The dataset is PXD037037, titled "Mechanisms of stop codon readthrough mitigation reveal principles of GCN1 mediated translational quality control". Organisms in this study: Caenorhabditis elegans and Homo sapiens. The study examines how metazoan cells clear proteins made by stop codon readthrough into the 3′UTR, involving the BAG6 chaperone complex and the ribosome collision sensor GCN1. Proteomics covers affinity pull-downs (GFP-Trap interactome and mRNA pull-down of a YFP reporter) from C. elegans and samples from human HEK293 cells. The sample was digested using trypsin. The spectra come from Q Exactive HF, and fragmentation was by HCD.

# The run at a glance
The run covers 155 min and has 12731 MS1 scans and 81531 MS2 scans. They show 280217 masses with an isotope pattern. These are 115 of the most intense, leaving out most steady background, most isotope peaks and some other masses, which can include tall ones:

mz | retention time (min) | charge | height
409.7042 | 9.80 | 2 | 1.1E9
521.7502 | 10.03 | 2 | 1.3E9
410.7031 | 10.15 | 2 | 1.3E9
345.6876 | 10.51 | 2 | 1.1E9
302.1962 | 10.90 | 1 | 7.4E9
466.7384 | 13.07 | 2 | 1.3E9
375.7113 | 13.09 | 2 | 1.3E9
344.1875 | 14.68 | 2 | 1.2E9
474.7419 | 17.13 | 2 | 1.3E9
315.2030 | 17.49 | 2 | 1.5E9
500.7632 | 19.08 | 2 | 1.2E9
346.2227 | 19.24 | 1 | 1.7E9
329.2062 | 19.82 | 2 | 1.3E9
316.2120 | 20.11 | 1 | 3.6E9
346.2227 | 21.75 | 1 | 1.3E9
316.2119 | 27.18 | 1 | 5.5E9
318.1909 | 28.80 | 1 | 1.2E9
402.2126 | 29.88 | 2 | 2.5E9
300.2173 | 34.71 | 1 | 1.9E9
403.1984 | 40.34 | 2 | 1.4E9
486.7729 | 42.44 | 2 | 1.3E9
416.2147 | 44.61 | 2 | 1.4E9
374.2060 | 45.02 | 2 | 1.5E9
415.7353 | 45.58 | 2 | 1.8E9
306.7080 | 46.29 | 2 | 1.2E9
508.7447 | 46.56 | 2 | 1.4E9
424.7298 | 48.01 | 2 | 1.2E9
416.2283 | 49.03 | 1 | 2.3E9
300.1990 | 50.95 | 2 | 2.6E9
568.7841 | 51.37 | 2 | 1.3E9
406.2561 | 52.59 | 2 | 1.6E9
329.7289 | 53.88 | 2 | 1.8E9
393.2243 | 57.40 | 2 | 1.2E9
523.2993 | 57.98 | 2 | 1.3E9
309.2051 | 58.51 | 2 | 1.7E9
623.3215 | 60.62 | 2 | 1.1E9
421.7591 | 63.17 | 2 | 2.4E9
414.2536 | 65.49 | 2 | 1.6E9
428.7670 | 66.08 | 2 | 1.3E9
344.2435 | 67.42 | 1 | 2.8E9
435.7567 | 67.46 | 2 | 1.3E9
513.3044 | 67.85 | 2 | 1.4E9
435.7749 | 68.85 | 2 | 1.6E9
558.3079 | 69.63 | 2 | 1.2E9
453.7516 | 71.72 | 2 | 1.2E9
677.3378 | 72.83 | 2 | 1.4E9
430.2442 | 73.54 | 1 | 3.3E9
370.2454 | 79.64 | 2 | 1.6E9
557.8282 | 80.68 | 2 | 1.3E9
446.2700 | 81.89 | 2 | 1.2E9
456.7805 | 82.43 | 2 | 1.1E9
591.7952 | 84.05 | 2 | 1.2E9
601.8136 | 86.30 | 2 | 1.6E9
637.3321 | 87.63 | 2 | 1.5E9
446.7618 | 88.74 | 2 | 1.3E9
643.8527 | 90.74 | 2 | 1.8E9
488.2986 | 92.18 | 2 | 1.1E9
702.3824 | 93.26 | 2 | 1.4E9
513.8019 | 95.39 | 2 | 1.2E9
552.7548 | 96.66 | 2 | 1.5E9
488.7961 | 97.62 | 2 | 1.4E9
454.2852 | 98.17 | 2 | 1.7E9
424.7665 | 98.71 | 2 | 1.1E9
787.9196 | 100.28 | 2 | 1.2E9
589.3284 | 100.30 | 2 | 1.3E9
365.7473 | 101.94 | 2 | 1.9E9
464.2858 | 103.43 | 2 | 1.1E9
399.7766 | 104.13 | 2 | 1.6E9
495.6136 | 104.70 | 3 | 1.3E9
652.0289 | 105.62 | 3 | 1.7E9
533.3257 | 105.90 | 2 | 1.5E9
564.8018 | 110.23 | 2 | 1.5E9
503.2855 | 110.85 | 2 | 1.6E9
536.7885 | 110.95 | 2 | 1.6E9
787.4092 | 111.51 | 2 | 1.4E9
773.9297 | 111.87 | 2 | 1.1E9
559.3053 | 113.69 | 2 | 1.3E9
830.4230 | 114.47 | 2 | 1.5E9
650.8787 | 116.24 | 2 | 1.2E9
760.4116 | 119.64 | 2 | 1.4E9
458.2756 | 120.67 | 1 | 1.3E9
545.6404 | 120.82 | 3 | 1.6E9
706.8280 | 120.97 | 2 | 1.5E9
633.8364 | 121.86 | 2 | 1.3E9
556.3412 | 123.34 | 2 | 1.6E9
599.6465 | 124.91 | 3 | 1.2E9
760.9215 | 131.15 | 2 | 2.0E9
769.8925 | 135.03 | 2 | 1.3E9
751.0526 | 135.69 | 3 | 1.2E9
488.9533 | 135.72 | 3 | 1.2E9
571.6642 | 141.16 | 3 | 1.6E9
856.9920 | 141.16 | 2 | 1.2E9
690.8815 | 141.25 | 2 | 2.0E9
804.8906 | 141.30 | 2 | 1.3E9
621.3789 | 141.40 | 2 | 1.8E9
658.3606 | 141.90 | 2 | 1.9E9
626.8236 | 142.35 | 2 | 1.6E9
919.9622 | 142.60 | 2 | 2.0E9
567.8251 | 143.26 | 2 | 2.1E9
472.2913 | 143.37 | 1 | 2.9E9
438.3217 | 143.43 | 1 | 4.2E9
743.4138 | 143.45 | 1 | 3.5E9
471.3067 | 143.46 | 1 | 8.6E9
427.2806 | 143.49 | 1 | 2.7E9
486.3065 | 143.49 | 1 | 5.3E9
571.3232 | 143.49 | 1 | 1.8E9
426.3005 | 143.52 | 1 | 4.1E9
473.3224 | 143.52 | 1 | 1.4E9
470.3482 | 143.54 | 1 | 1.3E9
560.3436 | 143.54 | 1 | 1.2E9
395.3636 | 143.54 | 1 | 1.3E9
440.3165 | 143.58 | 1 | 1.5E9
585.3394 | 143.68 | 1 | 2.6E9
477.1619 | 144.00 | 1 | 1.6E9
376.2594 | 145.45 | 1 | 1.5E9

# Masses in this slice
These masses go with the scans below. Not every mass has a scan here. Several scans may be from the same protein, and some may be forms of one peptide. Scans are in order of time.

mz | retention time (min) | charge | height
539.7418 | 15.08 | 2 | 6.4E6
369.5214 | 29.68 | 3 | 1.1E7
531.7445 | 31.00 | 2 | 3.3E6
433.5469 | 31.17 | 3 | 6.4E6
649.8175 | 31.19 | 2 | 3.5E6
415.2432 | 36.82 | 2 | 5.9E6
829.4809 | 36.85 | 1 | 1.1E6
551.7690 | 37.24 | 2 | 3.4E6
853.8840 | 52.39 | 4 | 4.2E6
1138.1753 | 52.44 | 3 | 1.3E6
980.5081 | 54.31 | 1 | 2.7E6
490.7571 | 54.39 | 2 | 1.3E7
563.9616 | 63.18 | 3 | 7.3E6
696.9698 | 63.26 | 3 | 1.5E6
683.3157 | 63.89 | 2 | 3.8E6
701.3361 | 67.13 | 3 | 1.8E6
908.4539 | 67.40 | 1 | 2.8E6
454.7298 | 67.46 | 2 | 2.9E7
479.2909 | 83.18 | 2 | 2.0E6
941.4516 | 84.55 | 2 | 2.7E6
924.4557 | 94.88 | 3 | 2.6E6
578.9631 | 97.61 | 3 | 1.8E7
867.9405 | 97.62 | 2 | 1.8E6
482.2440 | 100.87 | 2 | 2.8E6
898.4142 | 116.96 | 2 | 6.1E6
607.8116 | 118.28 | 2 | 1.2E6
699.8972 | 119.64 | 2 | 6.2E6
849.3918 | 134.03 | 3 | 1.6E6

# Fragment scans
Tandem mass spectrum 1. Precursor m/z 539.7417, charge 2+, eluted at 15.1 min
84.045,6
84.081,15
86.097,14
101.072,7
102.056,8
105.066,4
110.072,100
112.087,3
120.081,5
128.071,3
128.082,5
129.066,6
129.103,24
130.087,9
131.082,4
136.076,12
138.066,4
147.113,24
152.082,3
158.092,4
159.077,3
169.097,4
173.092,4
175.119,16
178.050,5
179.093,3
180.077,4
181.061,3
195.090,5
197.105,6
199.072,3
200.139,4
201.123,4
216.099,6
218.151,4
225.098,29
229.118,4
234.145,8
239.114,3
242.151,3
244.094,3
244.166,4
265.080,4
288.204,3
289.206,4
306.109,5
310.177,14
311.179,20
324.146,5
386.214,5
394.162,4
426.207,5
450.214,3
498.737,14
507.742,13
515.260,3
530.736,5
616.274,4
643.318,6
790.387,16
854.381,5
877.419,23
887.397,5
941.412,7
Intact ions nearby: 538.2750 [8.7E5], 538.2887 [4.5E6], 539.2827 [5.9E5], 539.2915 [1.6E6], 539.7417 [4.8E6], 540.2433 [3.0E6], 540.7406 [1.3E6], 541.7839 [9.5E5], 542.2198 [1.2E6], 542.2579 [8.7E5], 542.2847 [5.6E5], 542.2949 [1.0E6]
Peak assignments: 175.12 y1 +R; 450.21 y4 +AM[Oxidation]G; 854.38 y7 +FQE; 941.41 y8 +S; 225.10 b2 +HS; 158.09 y1-NH3; 386.21 y4-CH4SO; 515.26 y5-CH4SO; 643.32 y6-CH4SO; 790.39 y7-CH4SO; 877.42 y8-CH4SO; 197.11 a2; 507.74 precursor-CH4SO++; 530.74 precursor-H2O++; 84.05 imm. E-H2O; 101.07 imm. Q; 102.06 imm. E; 110.07 imm. H; 112.09 imm. R-NH3; 120.08 imm. F
Likeliest peptide: HSFQEAM[Oxidation]GR [0.99]
Protein: Probable isocitrate dehydrogenase [NAD] subunit beta, mitochondrial (idhb-1, Q93353)

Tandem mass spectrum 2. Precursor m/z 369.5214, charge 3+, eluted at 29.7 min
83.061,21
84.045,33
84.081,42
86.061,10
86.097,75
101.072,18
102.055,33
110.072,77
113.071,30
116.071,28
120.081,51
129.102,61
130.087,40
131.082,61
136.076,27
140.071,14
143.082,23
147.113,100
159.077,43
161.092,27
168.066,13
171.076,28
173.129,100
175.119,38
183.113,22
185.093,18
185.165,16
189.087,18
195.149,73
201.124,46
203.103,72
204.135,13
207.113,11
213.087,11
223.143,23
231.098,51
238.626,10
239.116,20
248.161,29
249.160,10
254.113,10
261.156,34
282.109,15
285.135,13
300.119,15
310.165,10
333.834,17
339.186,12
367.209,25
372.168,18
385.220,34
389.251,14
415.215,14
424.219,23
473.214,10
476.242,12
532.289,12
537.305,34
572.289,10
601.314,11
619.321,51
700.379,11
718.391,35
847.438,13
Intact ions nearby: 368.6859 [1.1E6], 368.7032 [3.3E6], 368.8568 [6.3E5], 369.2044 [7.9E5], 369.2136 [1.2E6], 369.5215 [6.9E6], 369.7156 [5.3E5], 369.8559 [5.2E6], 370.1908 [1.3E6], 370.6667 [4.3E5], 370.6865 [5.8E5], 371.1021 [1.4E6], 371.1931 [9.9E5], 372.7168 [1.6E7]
Peak assignments: 175.12 y1 +R; 718.39 y7; 847.44 y8 +E; 424.22 y8++; 159.08 b2 +SA; 700.38 y7-H2O; 415.22 y8-H2O++; 131.08 a2; 84.05 imm. E-H2O; 86.10 imm. L/I; 101.07 imm. Q; 102.06 imm. E
Likeliest peptide: SATEQSGTGIR [0.60]; else QTSESNAKGGK [0.05]
Protein: Apoptosis-inducing factor 1, mitochondrial (AIFM1, O95831, Homo sapiens), if the peptide is right

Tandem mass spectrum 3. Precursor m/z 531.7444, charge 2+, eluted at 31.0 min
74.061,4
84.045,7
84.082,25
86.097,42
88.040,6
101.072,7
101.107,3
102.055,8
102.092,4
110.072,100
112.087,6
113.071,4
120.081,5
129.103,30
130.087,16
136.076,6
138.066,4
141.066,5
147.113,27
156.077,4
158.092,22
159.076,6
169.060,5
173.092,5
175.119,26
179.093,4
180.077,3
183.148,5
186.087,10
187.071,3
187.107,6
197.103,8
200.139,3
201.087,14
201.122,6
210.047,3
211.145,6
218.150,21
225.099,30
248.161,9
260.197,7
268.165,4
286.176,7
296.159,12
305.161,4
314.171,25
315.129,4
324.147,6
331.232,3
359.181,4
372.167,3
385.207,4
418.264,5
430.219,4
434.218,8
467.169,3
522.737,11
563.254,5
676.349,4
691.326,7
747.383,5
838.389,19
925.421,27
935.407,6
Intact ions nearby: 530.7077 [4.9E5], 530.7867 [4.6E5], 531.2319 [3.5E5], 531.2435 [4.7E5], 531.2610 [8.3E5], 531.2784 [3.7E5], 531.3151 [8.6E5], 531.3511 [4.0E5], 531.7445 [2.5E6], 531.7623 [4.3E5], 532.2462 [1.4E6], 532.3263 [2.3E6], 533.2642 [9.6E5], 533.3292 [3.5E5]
Against scan 1, the neutral mass is about 15.99 Da lighter. The peaks in common include that scan's b2 and y1. Moved by the same mass: scan 1's y4 to 434.22, y7 to 838.39, y8 to 925.42.
Peak assignments: 175.12 y1 +R; 434.22 y4 +AMG; 691.33 y6 +QE; 838.39 y7 +F; 925.42 y8 +S; 225.10 b2 +HS; 372.17 b3 +F; 158.09 y1-NH3; 197.10 a2; 522.74 precursor-H2O++; 84.05 imm. E-H2O; 101.07 imm. Q; 102.06 imm. E; 110.07 imm. H; 112.09 imm. R-NH3; 120.08 imm. F
Likeliest peptide: HSFQEAMGR [0.99]
Protein: Probable isocitrate dehydrogenase [NAD] subunit beta, mitochondrial (idhb-1, Q93353)

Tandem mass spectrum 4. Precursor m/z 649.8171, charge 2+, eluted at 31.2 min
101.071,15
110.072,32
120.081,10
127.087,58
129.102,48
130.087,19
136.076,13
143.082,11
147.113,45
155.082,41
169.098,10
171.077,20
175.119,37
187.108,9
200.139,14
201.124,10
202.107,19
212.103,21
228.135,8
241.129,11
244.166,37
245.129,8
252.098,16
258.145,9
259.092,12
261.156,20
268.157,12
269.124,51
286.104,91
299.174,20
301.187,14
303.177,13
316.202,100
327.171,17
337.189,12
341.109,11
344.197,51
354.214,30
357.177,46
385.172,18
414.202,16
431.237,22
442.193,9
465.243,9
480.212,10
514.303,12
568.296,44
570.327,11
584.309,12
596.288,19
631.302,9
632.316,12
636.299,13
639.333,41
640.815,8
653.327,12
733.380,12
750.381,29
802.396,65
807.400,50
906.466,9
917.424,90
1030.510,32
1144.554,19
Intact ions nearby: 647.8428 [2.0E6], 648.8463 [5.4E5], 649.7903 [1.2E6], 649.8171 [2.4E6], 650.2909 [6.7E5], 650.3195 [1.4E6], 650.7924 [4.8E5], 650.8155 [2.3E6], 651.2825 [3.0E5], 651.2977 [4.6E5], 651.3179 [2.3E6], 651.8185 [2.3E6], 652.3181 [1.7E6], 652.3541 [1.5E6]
Peak assignments: 175.12 y1 +R; 303.18 y2 +Q; 431.24 y3 +Q; 568.30 y4 +H; 639.33 y5 +A; 802.40 y6 +Y; 917.42 y7 +D; 1030.51 y8 +I; 1144.55 y9 +N; 155.08 b2 +GP; 269.12 b3 +N; 252.10 b3-NH3; 480.21 b5-NH3; 127.09 a2; 241.13 a3; 640.82 precursor-H2O++; 101.07 imm. Q; 110.07 imm. H; 136.08 imm. Y
Likeliest peptide: GPNIDYAHQQR [0.99]
Protein: Protein patched homolog 1 (ptc-1, Q09614)

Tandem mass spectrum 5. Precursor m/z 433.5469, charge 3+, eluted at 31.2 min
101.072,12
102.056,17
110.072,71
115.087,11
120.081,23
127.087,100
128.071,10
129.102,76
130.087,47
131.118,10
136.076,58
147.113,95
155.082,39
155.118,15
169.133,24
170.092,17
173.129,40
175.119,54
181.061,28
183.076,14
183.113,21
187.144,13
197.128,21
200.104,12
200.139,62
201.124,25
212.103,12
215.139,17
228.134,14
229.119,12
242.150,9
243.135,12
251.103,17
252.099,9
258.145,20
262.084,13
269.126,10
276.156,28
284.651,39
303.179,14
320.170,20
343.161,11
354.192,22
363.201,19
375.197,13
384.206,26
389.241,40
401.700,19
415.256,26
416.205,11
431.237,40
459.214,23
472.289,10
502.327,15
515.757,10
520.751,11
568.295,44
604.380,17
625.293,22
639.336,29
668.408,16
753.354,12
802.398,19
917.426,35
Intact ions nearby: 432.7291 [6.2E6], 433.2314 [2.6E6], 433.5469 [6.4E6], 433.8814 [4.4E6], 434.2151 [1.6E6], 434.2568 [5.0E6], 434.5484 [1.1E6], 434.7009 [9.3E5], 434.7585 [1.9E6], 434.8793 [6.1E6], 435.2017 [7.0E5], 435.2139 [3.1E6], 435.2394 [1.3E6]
Same neutral mass as scan 4, at another charge and at about the same time. Recurring here: scan 4's b3, y1, y2, y3, y4, y5, y6 and y7.
Peak assignments: 175.12 y1 +R; 303.18 y2 +Q; 431.24 y3 +Q; 568.30 y4 +H; 284.65 y4++; 639.34 y5 +A; 320.17 y5++; 802.40 y6 +Y; 401.70 y6++; 917.43 y7 +D; 459.21 y7++; 515.76 y8++ +I; 155.08 b2 +GP; 269.13 b3 +N; 252.10 b3-NH3; 127.09 a2; 343.16 int NID; 101.07 imm. Q; 110.07 imm. H; 136.08 imm. Y
Likeliest peptide: GPNIDYAHQQR [0.99]
Protein: Protein patched homolog 1 (ptc-1, Q09614)

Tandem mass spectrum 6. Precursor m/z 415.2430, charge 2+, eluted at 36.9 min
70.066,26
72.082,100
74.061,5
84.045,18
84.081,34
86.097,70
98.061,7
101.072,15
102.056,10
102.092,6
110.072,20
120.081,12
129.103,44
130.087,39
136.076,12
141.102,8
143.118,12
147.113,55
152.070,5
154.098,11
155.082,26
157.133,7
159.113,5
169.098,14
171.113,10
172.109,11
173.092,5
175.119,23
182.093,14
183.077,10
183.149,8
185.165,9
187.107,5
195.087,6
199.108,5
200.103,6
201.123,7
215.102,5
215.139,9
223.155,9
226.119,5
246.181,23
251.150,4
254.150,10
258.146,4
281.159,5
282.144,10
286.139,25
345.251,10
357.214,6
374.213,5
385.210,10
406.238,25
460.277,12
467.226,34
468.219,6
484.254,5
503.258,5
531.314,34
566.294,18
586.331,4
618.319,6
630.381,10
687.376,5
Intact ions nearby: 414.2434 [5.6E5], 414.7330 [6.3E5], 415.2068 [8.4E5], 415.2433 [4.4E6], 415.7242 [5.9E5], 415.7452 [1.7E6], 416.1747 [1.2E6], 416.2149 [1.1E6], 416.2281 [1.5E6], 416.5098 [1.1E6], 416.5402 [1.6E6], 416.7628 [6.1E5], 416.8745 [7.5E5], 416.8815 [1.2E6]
Peak assignments: 147.11 y1 +K; 246.18 y2 +V; 345.25 y3 +V; 460.28 y4 +D; 531.31 y5 +A; 630.38 y6 +V; 200.10 b2 +QA; 129.10 y1-H2O; 130.09 y1-NH3; 182.09 b2-H2O; 183.08 b2-NH3; 281.16 b3-H2O; 282.14 b3-NH3; 467.23 b5-H2O; 566.29 b6-H2O; 101.07 a1; 172.11 a2; 406.24 precursor-H2O++; 143.12 int AV-CO; 171.11 int AV; 187.11 int DV-CO; 215.10 int DV; 286.14 int VAD; 385.21 int VADV; 72.08 imm. V; 84.05 imm. Q-NH3; 84.08 imm. K-NH3
Likeliest peptide: QAVADVVK [0.99]
Protein: Probable isocitrate dehydrogenase [NAD] subunit beta, mitochondrial (idhb-1, Q93353)

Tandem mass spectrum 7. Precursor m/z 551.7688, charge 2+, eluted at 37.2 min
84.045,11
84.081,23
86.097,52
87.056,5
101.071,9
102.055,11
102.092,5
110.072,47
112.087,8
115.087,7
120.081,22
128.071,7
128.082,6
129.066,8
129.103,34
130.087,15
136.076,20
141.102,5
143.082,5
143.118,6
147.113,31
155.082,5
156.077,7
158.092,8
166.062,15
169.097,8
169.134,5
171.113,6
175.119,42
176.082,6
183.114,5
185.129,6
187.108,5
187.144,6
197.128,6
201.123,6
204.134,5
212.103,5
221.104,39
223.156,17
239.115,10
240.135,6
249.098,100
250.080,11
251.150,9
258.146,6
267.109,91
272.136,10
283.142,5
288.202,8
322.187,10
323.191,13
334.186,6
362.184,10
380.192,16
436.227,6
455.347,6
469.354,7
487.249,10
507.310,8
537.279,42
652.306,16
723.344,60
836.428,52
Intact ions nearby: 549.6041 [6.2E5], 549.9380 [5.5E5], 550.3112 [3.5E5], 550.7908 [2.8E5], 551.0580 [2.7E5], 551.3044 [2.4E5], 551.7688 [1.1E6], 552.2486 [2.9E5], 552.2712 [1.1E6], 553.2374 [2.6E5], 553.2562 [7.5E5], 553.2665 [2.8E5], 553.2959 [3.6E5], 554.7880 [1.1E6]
Peak assignments: 175.12 y1 +R; 436.23 y3 +FN; 537.28 y4 +T; 652.31 y5 +D; 723.34 y6 +A; 836.43 y7 +I; 487.25 y8++ +H; 267.11 b2 +EH; 380.19 b3 +I; 158.09 y1-NH3; 272.14 y2-NH3; 249.10 b2-H2O; 362.18 b3-H2O; 102.06 a1; 239.12 a2; 185.13 int IA; 223.16 int HI-CO; 251.15 int HI; 322.19 int HIA; 84.05 imm. E-H2O; 86.10 imm. L/I; 87.06 imm. N; 110.07 imm. H; 112.09 imm. R-NH3; 120.08 imm. F
Likeliest peptide: EHIADTFNR [0.99]
Protein: Kynurenine 3-monooxygenase (kmo-1, Q21795)

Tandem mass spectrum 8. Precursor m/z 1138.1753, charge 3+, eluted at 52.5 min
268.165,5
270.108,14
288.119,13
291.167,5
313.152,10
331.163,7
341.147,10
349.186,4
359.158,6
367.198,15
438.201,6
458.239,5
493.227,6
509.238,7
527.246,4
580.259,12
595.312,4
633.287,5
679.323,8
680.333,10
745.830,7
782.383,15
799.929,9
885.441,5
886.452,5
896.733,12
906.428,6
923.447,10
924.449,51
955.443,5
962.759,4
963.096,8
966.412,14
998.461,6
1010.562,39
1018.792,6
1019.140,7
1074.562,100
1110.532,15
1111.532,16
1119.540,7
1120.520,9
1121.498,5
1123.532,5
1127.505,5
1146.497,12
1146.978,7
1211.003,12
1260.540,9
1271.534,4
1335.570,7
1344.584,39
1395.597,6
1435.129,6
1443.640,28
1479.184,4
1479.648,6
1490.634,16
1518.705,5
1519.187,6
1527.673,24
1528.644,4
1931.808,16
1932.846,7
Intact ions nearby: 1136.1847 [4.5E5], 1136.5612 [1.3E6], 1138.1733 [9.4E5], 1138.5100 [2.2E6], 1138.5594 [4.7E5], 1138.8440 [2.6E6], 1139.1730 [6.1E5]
Peak assignments: 782.38 y7; 998.46 y9 +SE; 1127.51 y10 +E; 1490.63 y13 +PEH; 745.83 y13++; 1931.81 y17; 966.41 y17++; 1146.50 y21++; 1211.00 y22++ +E; 1260.54 y23++ +V; 1344.58 y25++ +PA; 1443.64 y27++ +PT; 1479.18 y28++ +A; 1527.67 y29++ +P; 288.12 b3 +ETG; 359.16 b4 +A; 527.25 b6 +PA; 1335.57 y25-H2O++; 1435.13 y27-NH3++; 1518.71 y29-H2O++; 1519.19 y29-NH3++; 270.11 b3-H2O; 341.15 b4-H2O; 438.20 b5-H2O; 509.24 b6-H2O; 331.16 a4; 268.17 int PAV; 313.15 int PSQ; 367.20 int PAPT; 595.31 int PTPAVE
Likeliest peptide: ETGAPAPTPAVEGSSEPSQEPEHESEPNSEHAK [0.90]
Protein: Cleft lip and palate transmembrane protein 1 homolog (CELE_R166.2, Q22003)

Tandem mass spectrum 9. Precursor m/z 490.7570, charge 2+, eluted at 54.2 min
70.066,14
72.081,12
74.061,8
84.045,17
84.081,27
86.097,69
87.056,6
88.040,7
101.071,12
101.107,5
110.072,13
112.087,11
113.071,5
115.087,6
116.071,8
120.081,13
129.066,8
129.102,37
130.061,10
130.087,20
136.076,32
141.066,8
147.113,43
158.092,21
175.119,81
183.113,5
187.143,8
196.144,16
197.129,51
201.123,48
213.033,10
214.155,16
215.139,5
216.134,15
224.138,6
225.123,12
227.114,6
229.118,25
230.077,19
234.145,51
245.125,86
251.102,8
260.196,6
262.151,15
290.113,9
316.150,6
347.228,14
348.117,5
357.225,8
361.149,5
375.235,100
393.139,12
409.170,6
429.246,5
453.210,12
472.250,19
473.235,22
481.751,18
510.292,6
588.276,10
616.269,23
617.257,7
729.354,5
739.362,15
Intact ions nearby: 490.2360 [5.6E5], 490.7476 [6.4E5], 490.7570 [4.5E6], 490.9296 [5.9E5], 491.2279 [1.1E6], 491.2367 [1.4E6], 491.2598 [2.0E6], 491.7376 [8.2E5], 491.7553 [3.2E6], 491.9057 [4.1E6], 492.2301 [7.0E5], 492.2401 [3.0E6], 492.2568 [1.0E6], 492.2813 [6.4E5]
Peak assignments: 147.11 y1 +K; 234.15 y2 +S; 347.23 y3 +L; 510.29 y4 +Y; 739.36 y6 +DN; 129.10 y1-H2O; 130.09 y1-NH3; 216.13 y2-H2O; 224.14 b2-H2O; 225.12 b2-NH3; 453.21 b4-H2O; 616.27 b5-H2O; 617.26 b5-NH3; 729.35 b6-H2O; 101.07 a1; 214.16 a2; 481.75 precursor-H2O++; 393.14 int DNY; 84.05 imm. Q-NH3; 84.08 imm. K-NH3; 86.10 imm. L/I; 87.06 imm. N; 88.04 imm. D; 101.11 imm. K; 136.08 imm. Y
Likeliest peptide: QLDNYLSK [0.99]
Protein: Probable sodium/potassium-transporting ATPase subunit beta-3 (nkb-3, Q9XUY5)

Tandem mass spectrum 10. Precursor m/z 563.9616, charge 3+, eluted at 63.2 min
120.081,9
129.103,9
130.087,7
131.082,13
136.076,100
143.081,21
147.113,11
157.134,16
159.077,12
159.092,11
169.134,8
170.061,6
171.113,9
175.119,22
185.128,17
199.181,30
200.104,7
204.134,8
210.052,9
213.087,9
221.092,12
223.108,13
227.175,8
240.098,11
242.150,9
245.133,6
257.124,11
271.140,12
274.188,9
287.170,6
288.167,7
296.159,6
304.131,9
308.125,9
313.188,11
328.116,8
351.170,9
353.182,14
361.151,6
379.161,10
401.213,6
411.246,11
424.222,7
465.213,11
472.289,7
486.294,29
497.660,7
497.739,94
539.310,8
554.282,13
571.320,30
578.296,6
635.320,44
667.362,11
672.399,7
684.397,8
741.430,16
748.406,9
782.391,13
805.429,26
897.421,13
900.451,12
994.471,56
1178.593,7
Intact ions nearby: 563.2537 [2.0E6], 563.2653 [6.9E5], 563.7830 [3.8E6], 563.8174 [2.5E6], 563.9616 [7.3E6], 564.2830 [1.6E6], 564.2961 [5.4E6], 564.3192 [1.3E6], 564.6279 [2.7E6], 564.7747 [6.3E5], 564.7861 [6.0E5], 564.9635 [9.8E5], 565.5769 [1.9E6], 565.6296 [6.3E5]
Peak assignments: 175.12 y1 +R; 274.19 y2 +V; 411.25 y3 +H; 539.31 y4 +Q; 667.36 y5 +Q; 782.39 y6 +D; 897.42 y7 +D; 994.47 y8 +P; 497.74 y8++; 554.28 y9++ +L; 1178.59 y10 +A; 143.08 b2 +AA; 271.14 b3 +Q; 313.19 int QLA; 328.12 int PDD
Likeliest peptide: AAQQLALPDDQQHVR [0.99]
Protein: Uncharacterized protein ZK512.7 (ZK512.7, P34645)

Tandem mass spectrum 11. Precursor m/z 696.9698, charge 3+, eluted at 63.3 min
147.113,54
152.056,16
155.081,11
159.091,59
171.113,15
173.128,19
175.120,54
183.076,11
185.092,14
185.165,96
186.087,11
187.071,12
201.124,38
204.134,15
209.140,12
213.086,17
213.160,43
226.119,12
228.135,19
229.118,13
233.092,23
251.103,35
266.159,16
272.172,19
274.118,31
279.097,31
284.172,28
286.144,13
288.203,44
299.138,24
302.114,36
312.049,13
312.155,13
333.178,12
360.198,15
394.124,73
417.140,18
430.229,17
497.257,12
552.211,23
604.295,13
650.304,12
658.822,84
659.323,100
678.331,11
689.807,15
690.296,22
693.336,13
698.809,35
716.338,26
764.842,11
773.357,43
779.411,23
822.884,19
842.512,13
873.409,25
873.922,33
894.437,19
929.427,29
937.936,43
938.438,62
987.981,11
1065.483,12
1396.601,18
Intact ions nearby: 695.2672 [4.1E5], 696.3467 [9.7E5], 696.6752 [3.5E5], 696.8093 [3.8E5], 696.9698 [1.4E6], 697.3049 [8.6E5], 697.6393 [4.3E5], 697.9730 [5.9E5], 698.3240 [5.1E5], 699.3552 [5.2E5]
Peak assignments: 147.11 y1 +K; 284.17 y2 +H; 779.41 y7; 894.44 y8 +D; 1396.60 y13; 698.81 y13++; 279.10 b2 +YD; 394.12 b3 +D; 266.16 y2-H2O; 689.81 y13-H2O++; 690.30 y13-NH3++; 251.10 a2; 417.14 int DDW; 159.09 imm. W
Likeliest peptide: YDDWISGDNEDGSHTIHK [0.90]
Protein: Cleft lip and palate transmembrane protein 1 homolog (CELE_R166.2, Q22003)

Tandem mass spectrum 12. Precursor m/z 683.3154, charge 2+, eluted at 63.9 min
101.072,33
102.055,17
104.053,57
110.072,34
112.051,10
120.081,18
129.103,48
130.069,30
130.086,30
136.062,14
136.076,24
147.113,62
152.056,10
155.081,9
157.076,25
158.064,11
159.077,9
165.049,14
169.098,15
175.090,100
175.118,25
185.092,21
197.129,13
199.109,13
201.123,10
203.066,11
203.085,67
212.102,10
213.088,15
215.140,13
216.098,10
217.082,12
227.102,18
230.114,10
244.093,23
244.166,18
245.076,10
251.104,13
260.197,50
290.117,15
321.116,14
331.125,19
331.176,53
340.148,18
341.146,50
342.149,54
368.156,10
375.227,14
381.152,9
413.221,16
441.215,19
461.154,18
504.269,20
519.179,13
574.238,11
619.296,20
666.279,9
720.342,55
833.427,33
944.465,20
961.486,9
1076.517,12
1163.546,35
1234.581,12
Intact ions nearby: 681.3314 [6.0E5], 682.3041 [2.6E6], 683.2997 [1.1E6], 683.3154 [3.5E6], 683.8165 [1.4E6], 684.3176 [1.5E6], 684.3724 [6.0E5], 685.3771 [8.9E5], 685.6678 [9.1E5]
Peak assignments: 147.11 y1 +K; 260.20 y2 +I; 375.23 y3 +D; 504.27 y4 +E; 619.30 y5 +D; 720.34 y6 +T; 833.43 y7 +L; 961.49 y8 +Q; 1076.52 y9 +D; 1163.55 y10 +S; 1234.58 y11 +A; 203.09 b2 +MA; 290.12 b3 +S; 129.10 y1-H2O; 130.09 y1-NH3; 944.47 y8-NH3; 175.09 a2; 159.08 int AS; 197.13 int LT-H2O; 203.07 int SD; 215.14 int LT; 216.10 int DQ-CO; 217.08 int TD; 244.09 int DQ; 245.08 int DE; 331.13 int SDQ; 461.15 int TDED; 101.07 imm. Q; 102.06 imm. E; 104.05 imm. M
Likeliest peptide: MASDQLTDEDIK [0.99]
Protein: DNA replication licensing factor MCM2 (mcm-2, Q9XXI9)

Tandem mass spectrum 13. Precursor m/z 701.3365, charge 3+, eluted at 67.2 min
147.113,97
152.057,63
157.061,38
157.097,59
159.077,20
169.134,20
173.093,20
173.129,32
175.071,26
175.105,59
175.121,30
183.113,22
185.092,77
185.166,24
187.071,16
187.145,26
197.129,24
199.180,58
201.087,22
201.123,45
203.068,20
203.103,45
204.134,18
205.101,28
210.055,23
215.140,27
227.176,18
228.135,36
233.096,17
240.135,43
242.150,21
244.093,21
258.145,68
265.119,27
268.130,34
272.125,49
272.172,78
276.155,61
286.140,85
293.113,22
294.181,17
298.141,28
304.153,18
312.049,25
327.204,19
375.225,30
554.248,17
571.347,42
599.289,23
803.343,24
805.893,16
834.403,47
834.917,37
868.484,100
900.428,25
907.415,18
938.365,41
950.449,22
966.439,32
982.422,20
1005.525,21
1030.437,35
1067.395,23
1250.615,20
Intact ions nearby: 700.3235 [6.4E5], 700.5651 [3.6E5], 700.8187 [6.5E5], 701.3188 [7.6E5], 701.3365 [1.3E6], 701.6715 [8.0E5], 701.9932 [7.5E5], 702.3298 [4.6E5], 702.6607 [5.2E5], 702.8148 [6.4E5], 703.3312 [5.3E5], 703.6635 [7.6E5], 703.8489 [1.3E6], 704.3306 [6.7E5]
Peak assignments: 147.11 y1 +K; 276.16 y2 +E; 375.23 y3 +V; 571.35 y5 +PV; 868.48 y8 +PAE; 1005.53 y9 +H; 1250.62 y11 +NM; 805.89 y15++; 834.40 y16++ +G; 950.45 y18++ +TM; 203.10 b2 +TT; 304.15 b3 +T; 258.15 y2-H2O; 185.09 b2-H2O; 286.14 b3-H2O; 175.11 a2; 298.14 int PAE
Likeliest peptide: TTTMGSTTANMHPAEPVVEK [0.99]
Protein: Uncharacterized protein (CELE_K08F4.5, Q21354)

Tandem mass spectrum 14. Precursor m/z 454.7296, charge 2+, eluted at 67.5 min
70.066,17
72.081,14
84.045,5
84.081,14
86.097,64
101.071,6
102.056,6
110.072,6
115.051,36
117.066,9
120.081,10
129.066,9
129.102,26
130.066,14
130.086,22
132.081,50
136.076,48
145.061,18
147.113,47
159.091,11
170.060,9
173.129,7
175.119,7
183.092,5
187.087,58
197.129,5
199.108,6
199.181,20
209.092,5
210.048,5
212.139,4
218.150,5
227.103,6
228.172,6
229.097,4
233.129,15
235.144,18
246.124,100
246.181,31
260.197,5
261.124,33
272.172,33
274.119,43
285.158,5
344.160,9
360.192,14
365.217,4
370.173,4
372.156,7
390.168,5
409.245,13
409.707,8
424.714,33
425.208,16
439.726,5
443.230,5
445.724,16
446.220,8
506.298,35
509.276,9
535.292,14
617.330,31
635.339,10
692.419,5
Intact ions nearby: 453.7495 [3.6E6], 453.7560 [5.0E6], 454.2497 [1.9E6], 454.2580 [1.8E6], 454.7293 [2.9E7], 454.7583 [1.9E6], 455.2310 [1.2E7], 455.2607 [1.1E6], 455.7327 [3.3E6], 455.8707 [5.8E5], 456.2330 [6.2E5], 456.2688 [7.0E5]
Peak assignments: 147.11 y1 +K; 246.18 y2 +V; 409.25 y3 +Y; 506.30 y4 +P; 635.34 y5 +E; 274.12 b2 +SW; 129.10 y1-H2O; 130.09 y1-NH3; 228.17 y2-H2O; 617.33 y5-H2O; 246.12 a2; 445.72 precursor-H2O++; 446.22 precursor-NH3++; 360.19 int PYV; 372.16 int EPY-H2O; 390.17 int EPY; 70.07 imm. P; 72.08 imm. V; 84.05 imm. E-H2O; 84.08 imm. K-NH3; 102.06 imm. E; 136.08 imm. Y; 159.09 imm. W
Likeliest peptide: SWEPYVK [0.98]
Protein: Probable sodium/potassium-transporting ATPase subunit beta-3 (nkb-3, Q9XUY5)

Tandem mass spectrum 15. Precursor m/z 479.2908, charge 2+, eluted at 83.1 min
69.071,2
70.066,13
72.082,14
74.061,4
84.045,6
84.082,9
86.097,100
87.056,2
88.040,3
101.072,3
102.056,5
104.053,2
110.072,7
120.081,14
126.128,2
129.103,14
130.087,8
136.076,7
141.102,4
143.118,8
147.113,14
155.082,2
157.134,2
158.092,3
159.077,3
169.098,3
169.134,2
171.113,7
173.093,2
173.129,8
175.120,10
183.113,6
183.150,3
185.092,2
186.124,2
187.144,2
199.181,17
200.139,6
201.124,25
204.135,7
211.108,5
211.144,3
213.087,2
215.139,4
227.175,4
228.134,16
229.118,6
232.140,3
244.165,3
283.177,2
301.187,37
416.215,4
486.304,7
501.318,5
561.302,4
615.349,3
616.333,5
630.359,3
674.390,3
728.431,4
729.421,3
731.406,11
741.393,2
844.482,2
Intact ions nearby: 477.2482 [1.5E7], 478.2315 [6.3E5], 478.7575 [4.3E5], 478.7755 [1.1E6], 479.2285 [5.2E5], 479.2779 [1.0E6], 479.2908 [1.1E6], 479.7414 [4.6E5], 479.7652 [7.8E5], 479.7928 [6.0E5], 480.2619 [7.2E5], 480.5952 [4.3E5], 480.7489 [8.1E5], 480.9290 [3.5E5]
Peak assignments: 175.12 y1 +R; 232.14 y2 +G; 561.30 y5 +LTD; 674.39 y6 +I; 171.11 b2 +VA; 158.09 y1-NH3; 143.12 a2; 72.08 imm. V; 74.06 imm. T; 86.10 imm. L/I; 88.04 imm. D
Likeliest peptide: VAIILTDGR [0.65]
Protein: Transmembrane cell adhesion receptor mua-3 (mua-3, P34576) (or a close relative), if the peptide is right

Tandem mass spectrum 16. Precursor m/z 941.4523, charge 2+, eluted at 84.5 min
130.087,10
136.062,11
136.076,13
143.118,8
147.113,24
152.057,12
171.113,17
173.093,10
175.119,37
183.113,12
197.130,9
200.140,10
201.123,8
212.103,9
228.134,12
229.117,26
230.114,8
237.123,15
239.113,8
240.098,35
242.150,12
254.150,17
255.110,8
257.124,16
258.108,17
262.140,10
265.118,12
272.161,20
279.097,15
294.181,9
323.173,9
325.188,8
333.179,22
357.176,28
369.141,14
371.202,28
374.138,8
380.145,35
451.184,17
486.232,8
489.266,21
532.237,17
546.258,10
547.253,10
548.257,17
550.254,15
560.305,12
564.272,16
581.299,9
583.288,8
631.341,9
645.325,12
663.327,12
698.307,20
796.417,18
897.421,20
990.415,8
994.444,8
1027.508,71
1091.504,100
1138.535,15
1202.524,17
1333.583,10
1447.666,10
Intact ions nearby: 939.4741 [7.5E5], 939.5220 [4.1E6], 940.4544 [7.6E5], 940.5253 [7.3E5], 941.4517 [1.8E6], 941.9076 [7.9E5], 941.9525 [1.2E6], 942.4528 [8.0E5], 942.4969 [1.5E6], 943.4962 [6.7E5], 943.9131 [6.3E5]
Peak assignments: 147.11 y1 +K; 262.14 y2 +D; 333.18 y3 +A; 489.27 y5 +GV; 560.31 y6 +A; 631.34 y7 +A; 994.44 y10 +EM[Oxidation]S; 1091.50 y11 +P; 546.26 y11++; 1447.67 y14 +DLQ; 171.11 b2 +VA; 272.16 b3 +T; 550.25 b5 +YD; 663.33 b6 +L; 130.09 y1-NH3; 1027.51 y11-CH4SO; 1202.52 y12-NH3; 254.15 b3-H2O; 532.24 b5-H2O; 645.33 b6-H2O; 143.12 a2; 212.10 int SAA-H2O; 228.13 int AGV; 230.11 int SAA; 357.18 int DLQ; 374.14 int PEM[Oxidation]; 380.15 int TYD; 451.18 int ATYD; 136.08 imm. Y
Likeliest peptide: VATYDLQPEM[Oxidation]SAAGVADK [0.99]
Protein: 2,3-bisphosphoglycerate-independent phosphoglycerate mutase (ipgm-1, G5EFZ1)

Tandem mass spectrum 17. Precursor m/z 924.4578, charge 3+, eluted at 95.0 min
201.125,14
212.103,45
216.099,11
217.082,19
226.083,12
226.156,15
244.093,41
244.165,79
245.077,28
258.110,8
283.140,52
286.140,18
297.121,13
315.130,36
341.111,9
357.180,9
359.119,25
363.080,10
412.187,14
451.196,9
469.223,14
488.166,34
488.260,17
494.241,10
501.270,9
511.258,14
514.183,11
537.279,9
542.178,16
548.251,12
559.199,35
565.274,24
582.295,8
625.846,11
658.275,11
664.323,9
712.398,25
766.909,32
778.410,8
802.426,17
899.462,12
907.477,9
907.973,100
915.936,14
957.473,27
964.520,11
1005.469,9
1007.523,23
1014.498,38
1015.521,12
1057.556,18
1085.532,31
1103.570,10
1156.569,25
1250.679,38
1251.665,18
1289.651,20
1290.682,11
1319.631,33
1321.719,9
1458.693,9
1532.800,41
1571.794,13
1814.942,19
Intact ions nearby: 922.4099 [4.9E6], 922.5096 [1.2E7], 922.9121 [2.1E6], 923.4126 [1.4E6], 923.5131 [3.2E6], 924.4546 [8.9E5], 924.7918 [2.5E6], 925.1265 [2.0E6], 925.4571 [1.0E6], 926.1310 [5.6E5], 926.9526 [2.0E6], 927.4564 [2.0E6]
Peak assignments: 244.17 y2 +PK; 712.40 y6; 1250.68 y11; 625.85 y11++; 1321.72 y12 +A; 1532.80 y14 +PN; 766.91 y14++; 802.43 y15++ +A; 1814.94 y17 +PN; 907.97 y17++; 964.52 y18++ +I; 1057.56 y20++ +AD; 245.08 b2 +DE; 359.12 b3 +N; 488.17 b4 +E; 559.20 b5 +A; 658.28 b6 +V; 226.16 y2-H2O; 899.46 y17-NH3++; 341.11 b3-H2O; 542.18 b5-NH3; 217.08 a2; 212.10 int PN; 216.10 int EN-CO; 226.08 int EN-H2O; 244.09 int EN; 283.14 int PNA; 286.14 int VAD; 297.12 int NEA-H2O; 315.13 int NEA; 357.18 int AVAD; 565.27 int PNAPNA
Likeliest peptide: DENEAVADIPNAPNAPNAQKPEEIPK [0.99]
Protein: Lysine-specific histone demethylase 1 (spr-5, Q9XWP6)

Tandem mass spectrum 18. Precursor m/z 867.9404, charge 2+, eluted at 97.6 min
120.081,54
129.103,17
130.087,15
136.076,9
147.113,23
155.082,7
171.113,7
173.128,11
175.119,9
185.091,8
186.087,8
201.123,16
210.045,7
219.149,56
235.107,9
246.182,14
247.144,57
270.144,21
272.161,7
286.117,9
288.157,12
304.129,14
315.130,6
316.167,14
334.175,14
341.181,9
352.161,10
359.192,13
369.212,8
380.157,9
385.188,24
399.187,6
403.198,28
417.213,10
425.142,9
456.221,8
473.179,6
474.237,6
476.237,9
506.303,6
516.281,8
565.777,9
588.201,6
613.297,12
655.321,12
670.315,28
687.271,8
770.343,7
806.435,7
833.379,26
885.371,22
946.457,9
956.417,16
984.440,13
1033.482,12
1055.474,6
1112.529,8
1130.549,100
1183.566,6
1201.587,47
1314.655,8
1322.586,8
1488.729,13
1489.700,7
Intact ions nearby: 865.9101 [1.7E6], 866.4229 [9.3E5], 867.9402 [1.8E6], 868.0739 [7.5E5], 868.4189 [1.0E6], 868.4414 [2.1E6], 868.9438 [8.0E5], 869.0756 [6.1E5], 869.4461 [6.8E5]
Peak assignments: 147.11 y1 +K; 246.18 y2 +V; 476.24 y4 +DD; 613.30 y5 +H; 670.32 y6 +G; 833.38 y7 +Y; 946.46 y8 +I; 1033.48 y9 +S; 1130.55 y10 +P; 565.78 y10++; 1201.59 y11 +A; 1314.66 y12 +I; 1488.73 y14 +SS; 247.14 b2 +VF; 334.18 b3 +S; 1489.70 b14; 129.10 y1-H2O; 130.09 y1-NH3; 1112.53 y10-H2O; 1183.57 y11-H2O; 316.17 b3-H2O; 403.20 b4-H2O; 516.28 b5-H2O; 219.15 a2; 173.13 int SI-CO; 185.09 int PS; 201.12 int SI; 235.11 int FS; 270.14 int SSI-H2O; 272.16 int SIA; 288.16 int SSI; 359.19 int SSIA; 369.21 int SIAP; 425.14 int GHDD; 473.18 int YGHD; 655.32 int PSIYGH; 120.08 imm. F; 136.08 imm. Y
Likeliest peptide: VFSSIAPSIYGHDDVK [0.99]
Protein: DNA replication licensing factor MCM2 (mcm-2, Q9XXI9)

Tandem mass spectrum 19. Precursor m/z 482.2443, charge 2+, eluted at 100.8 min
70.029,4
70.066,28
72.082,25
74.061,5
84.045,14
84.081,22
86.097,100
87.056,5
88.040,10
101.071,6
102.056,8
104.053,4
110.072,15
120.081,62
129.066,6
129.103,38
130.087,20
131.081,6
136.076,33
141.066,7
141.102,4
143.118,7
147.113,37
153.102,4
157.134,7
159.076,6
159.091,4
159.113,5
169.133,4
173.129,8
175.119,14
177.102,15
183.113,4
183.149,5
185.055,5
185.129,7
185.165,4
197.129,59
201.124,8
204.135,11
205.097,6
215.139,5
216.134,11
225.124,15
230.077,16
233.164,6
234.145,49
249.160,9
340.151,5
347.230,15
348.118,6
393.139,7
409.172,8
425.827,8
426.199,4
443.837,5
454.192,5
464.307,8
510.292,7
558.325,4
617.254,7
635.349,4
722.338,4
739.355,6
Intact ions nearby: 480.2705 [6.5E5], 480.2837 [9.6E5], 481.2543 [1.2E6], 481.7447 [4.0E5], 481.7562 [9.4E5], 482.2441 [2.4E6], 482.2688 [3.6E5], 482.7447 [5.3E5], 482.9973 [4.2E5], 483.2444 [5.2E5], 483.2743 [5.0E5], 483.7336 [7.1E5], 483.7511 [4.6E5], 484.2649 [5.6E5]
Compared with scan 9, this peptide measures about 17.03 Da lighter. The peaks in common include that scan's y1, y2, y3, y4 and y6.
Peak assignments: 147.11 y1 +K; 234.15 y2 +S; 347.23 y3 +L; 510.29 y4 +Y; 739.36 y6 +DN; 225.12 b2 +[Gln->pyro-Glu]-QL; 340.15 b3 +D; 454.19 b4 +N; 617.25 b5 +Y; 129.10 y1-H2O; 130.09 y1-NH3; 216.13 y2-H2O; 722.34 y6-NH3; 84.05 a1; 197.13 a2; 426.20 a4; 173.13 int LS-CO; 183.11 int LS-H2O; 201.12 int LS; 230.08 int DN; 393.14 int DNY; 84.08 imm. K-NH3; 86.10 imm. L/I; 87.06 imm. N; 88.04 imm. D; 101.07 imm. Q; 136.08 imm. Y
Likeliest peptide: [Gln->pyro-Glu]-QLDNYLSK [0.99]
Protein: Probable sodium/potassium-transporting ATPase subunit beta-3 (nkb-3, Q9XUY5)

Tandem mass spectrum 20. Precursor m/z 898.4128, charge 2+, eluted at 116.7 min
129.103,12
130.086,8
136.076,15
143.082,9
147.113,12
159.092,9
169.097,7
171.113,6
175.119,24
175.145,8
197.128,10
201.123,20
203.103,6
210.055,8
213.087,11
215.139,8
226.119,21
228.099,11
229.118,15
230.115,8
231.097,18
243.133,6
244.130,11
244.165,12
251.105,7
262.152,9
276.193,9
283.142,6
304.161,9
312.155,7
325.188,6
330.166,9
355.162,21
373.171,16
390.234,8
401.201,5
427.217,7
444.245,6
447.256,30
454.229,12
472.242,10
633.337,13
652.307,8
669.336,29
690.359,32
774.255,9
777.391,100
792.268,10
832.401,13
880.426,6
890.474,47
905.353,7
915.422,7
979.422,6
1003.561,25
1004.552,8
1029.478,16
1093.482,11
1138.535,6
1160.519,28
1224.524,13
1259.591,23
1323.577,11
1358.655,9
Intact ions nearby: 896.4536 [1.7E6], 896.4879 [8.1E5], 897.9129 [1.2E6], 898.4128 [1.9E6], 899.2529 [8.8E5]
Peak assignments: 175.12 y1 +R; 262.15 y2 +S; 669.34 y5 +PFY; 832.40 y6 +Y; 1093.48 y8 +NM[Oxidation]; 1224.52 y9 +M; 1323.58 y10 +V; 143.08 b2 +AA; 244.13 b3 +T; 373.17 b4 +E; 472.24 b5 +V; 652.31 y5-NH3; 1029.48 y8-CH4SO; 1160.52 y9-CH4SO; 1259.59 y10-CH4SO; 1358.66 y11-CH4SO; 226.12 b3-H2O; 355.16 b4-H2O; 454.23 b5-H2O; 444.25 a5; 312.16 int TEV-H2O; 330.17 int TEV; 401.20 int ATEV; 136.08 imm. Y
Likeliest peptide: AATEVVMNM[Oxidation]YPFYSR selected as M+1 [0.98]
Protein: DNA replication licensing factor MCM2 (mcm-2, Q9XXI9)

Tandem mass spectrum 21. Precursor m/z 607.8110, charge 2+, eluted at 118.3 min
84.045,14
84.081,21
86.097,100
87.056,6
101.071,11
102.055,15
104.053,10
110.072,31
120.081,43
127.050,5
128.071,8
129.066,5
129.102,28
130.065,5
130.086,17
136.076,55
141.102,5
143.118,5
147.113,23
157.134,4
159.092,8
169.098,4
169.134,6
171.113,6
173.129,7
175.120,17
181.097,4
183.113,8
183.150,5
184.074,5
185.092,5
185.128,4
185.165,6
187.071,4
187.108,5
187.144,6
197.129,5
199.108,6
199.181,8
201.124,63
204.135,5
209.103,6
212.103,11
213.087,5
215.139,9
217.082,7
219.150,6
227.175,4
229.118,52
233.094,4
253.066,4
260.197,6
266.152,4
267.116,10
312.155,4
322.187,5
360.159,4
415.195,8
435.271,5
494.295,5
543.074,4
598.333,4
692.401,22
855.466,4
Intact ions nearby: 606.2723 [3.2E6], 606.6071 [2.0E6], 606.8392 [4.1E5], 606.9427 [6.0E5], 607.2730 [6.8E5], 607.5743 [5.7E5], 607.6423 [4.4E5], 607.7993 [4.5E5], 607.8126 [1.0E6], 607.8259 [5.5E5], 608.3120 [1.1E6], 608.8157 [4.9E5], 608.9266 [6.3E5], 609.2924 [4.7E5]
Peak assignments: 147.11 y1 +K; 260.20 y2 +I; 494.30 y4 +FS; 692.40 y6 +PT; 855.47 y7 +Y; 229.12 b2 +VE; 360.16 b3 +M; 129.10 y1-H2O; 130.09 y1-NH3; 201.12 a2; 171.11 int PT-CO; 181.10 int PT-H2O; 199.11 int PT; 84.05 imm. E-H2O; 84.08 imm. K-NH3; 86.10 imm. L/I; 102.06 imm. E; 104.05 imm. M; 120.08 imm. F; 136.08 imm. Y
Likeliest peptide: VEMYPTFSIK [0.99]
Protein: Acetylcholine receptor-like protein cup-4 (cup-4, P34271)

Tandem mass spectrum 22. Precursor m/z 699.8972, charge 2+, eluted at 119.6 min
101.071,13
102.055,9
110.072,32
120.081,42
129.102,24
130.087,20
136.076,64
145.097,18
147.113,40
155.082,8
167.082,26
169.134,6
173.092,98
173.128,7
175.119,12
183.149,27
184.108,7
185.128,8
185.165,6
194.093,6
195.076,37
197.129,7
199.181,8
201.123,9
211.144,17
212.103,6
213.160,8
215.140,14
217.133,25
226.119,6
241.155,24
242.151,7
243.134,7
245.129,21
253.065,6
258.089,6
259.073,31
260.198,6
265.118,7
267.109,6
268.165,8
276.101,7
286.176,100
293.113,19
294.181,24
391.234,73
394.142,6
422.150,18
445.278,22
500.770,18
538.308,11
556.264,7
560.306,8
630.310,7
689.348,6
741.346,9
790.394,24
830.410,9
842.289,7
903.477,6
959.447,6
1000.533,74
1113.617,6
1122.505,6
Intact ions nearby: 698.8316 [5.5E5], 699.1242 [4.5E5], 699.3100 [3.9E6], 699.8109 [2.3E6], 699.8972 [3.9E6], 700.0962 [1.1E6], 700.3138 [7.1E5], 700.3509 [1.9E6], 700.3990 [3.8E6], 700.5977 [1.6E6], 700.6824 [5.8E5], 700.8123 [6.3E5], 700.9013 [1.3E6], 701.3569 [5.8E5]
Peak assignments: 147.11 y1 +K; 260.20 y2 +L; 445.28 y4 +GQ; 560.31 y5 +D; 689.35 y6 +E; 790.39 y7 +T; 903.48 y8 +I; 1000.53 y9 +P; 500.77 y9++; 1113.62 y10 +L; 173.09 b2 +TA; 286.18 b3 +L; 129.10 y1-H2O; 130.09 y1-NH3; 155.08 b2-H2O; 268.17 b3-H2O; 145.10 a2; 556.26 int PITED; 101.07 imm. Q; 102.06 imm. E
Likeliest peptide: TALLPITEDGQLK [0.99]
Protein: UBC core domain-containing protein (ubc-6, Q18931)

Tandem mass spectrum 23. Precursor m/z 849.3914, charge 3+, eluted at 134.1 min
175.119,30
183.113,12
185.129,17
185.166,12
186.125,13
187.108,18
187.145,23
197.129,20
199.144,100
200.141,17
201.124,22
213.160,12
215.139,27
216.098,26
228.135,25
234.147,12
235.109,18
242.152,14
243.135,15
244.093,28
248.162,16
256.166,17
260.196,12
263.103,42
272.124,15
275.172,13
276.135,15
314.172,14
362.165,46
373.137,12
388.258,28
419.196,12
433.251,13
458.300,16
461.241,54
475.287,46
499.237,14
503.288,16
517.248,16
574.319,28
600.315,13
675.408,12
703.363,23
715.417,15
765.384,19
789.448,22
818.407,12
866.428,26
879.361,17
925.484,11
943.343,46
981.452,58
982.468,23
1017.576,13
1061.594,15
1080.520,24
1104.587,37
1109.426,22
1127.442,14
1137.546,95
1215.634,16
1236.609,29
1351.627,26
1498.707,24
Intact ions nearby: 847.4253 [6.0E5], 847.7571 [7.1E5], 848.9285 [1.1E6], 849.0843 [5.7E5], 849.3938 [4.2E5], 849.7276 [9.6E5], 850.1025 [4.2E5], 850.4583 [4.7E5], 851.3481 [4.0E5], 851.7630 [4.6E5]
Peak assignments: 248.16 y2 +TK; 475.29 y4 +LN; 675.41 y6 +TV; 789.45 y7 +N; 1017.58 y9 +DL; 1104.59 y10 +S; 866.43 y15++; 243.14 b2 +IE; 943.34 b8; 1127.44 b10 +PS; 1215.63 y11-NH3; 1109.43 b10-H2O; 215.14 a2
Likeliest peptide: IEM[Oxidation]DDHGEPSWQSDLNTVLNTK selected as M+1 [0.85]
Protein: C3HC-type domain-containing protein (npp-27, Q9GYR0)

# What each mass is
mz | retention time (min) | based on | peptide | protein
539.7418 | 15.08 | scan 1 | HSFQEAM[Oxidation]GR | idhb-1
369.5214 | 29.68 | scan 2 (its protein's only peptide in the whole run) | SATEQSGTGIR (uncertain) | AIFM1, if the peptide is right (rests on one peptide)
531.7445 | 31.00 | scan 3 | HSFQEAMGR | idhb-1
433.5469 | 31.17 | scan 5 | GPNIDYAHQQR | ptc-1
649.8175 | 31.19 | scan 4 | GPNIDYAHQQR | ptc-1
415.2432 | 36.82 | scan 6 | QAVADVVK | idhb-1
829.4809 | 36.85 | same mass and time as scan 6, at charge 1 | QAVADVVK | idhb-1
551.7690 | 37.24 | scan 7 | EHIADTFNR | kmo-1
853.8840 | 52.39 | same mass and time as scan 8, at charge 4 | ETGAPAPTPAVEGSSEPSQEPEHESEPNSEHAK | Cleft lip and palate transmembrane protein 1 homolog (Q22003)
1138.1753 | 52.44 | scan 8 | ETGAPAPTPAVEGSSEPSQEPEHESEPNSEHAK | Cleft lip and palate transmembrane protein 1 homolog (Q22003)
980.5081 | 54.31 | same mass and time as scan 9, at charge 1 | QLDNYLSK | nkb-3
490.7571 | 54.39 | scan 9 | QLDNYLSK | nkb-3
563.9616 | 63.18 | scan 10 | AAQQLALPDDQQHVR | ZK512.7
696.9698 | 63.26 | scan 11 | YDDWISGDNEDGSHTIHK | Cleft lip and palate transmembrane protein 1 homolog (Q22003)
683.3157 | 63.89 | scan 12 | MASDQLTDEDIK | mcm-2
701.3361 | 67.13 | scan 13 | TTTMGSTTANMHPAEPVVEK | Uncharacterized protein (Q21354)
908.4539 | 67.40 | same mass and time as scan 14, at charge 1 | SWEPYVK | nkb-3
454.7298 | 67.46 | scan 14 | SWEPYVK | nkb-3
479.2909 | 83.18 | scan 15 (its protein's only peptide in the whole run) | VAIILTDGR (uncertain) | mua-3 (or a close relative), if the peptide is right (rests on one peptide)
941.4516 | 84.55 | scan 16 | VATYDLQPEM[Oxidation]SAAGVADK | ipgm-1
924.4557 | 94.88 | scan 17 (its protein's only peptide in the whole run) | DENEAVADIPNAPNAPNAQKPEEIPK | spr-5 (rests on one peptide)
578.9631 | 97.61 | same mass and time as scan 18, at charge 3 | VFSSIAPSIYGHDDVK | mcm-2
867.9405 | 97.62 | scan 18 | VFSSIAPSIYGHDDVK | mcm-2
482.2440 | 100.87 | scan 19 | [Gln->pyro-Glu]-QLDNYLSK | nkb-3
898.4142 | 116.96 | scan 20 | AATEVVMNM[Oxidation]YPFYSR selected as M+1 | mcm-2
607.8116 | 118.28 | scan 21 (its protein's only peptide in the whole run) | VEMYPTFSIK | cup-4 (rests on one peptide)
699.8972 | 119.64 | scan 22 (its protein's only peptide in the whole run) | TALLPITEDGQLK | ubc-6 (rests on one peptide)
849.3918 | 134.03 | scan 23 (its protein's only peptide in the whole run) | IEM[Oxidation]DDHGEPSWQSDLNTVLNTK selected as M+1 | npp-27 (rests on one peptide)

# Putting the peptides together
- Scans 1, 3 and 6: 2 peptides of Probable isocitrate dehydrogenase [NAD] subunit beta, mitochondrial (idhb-1, Q93353). These scans cover residues 306-314 and 344-351 of its 379 residues.
- Scans 8 and 11: 2 peptides of Cleft lip and palate transmembrane protein 1 homolog (CELE_R166.2, Q22003). These scans cover residues 109-126 and 580-612 of its 618 residues.
- Scans 9, 14 and 19: 2 peptides of Probable sodium/potassium-transporting ATPase subunit beta-3 (nkb-3, Q9XUY5). These scans cover residues 119-133 of its 317 residues.
- Scans 12, 18 and 20: 3 peptides of DNA replication licensing factor MCM2 (mcm-2, Q9XXI9). These scans cover residues 238-252, 426-437 and 452-467 of its 881 residues.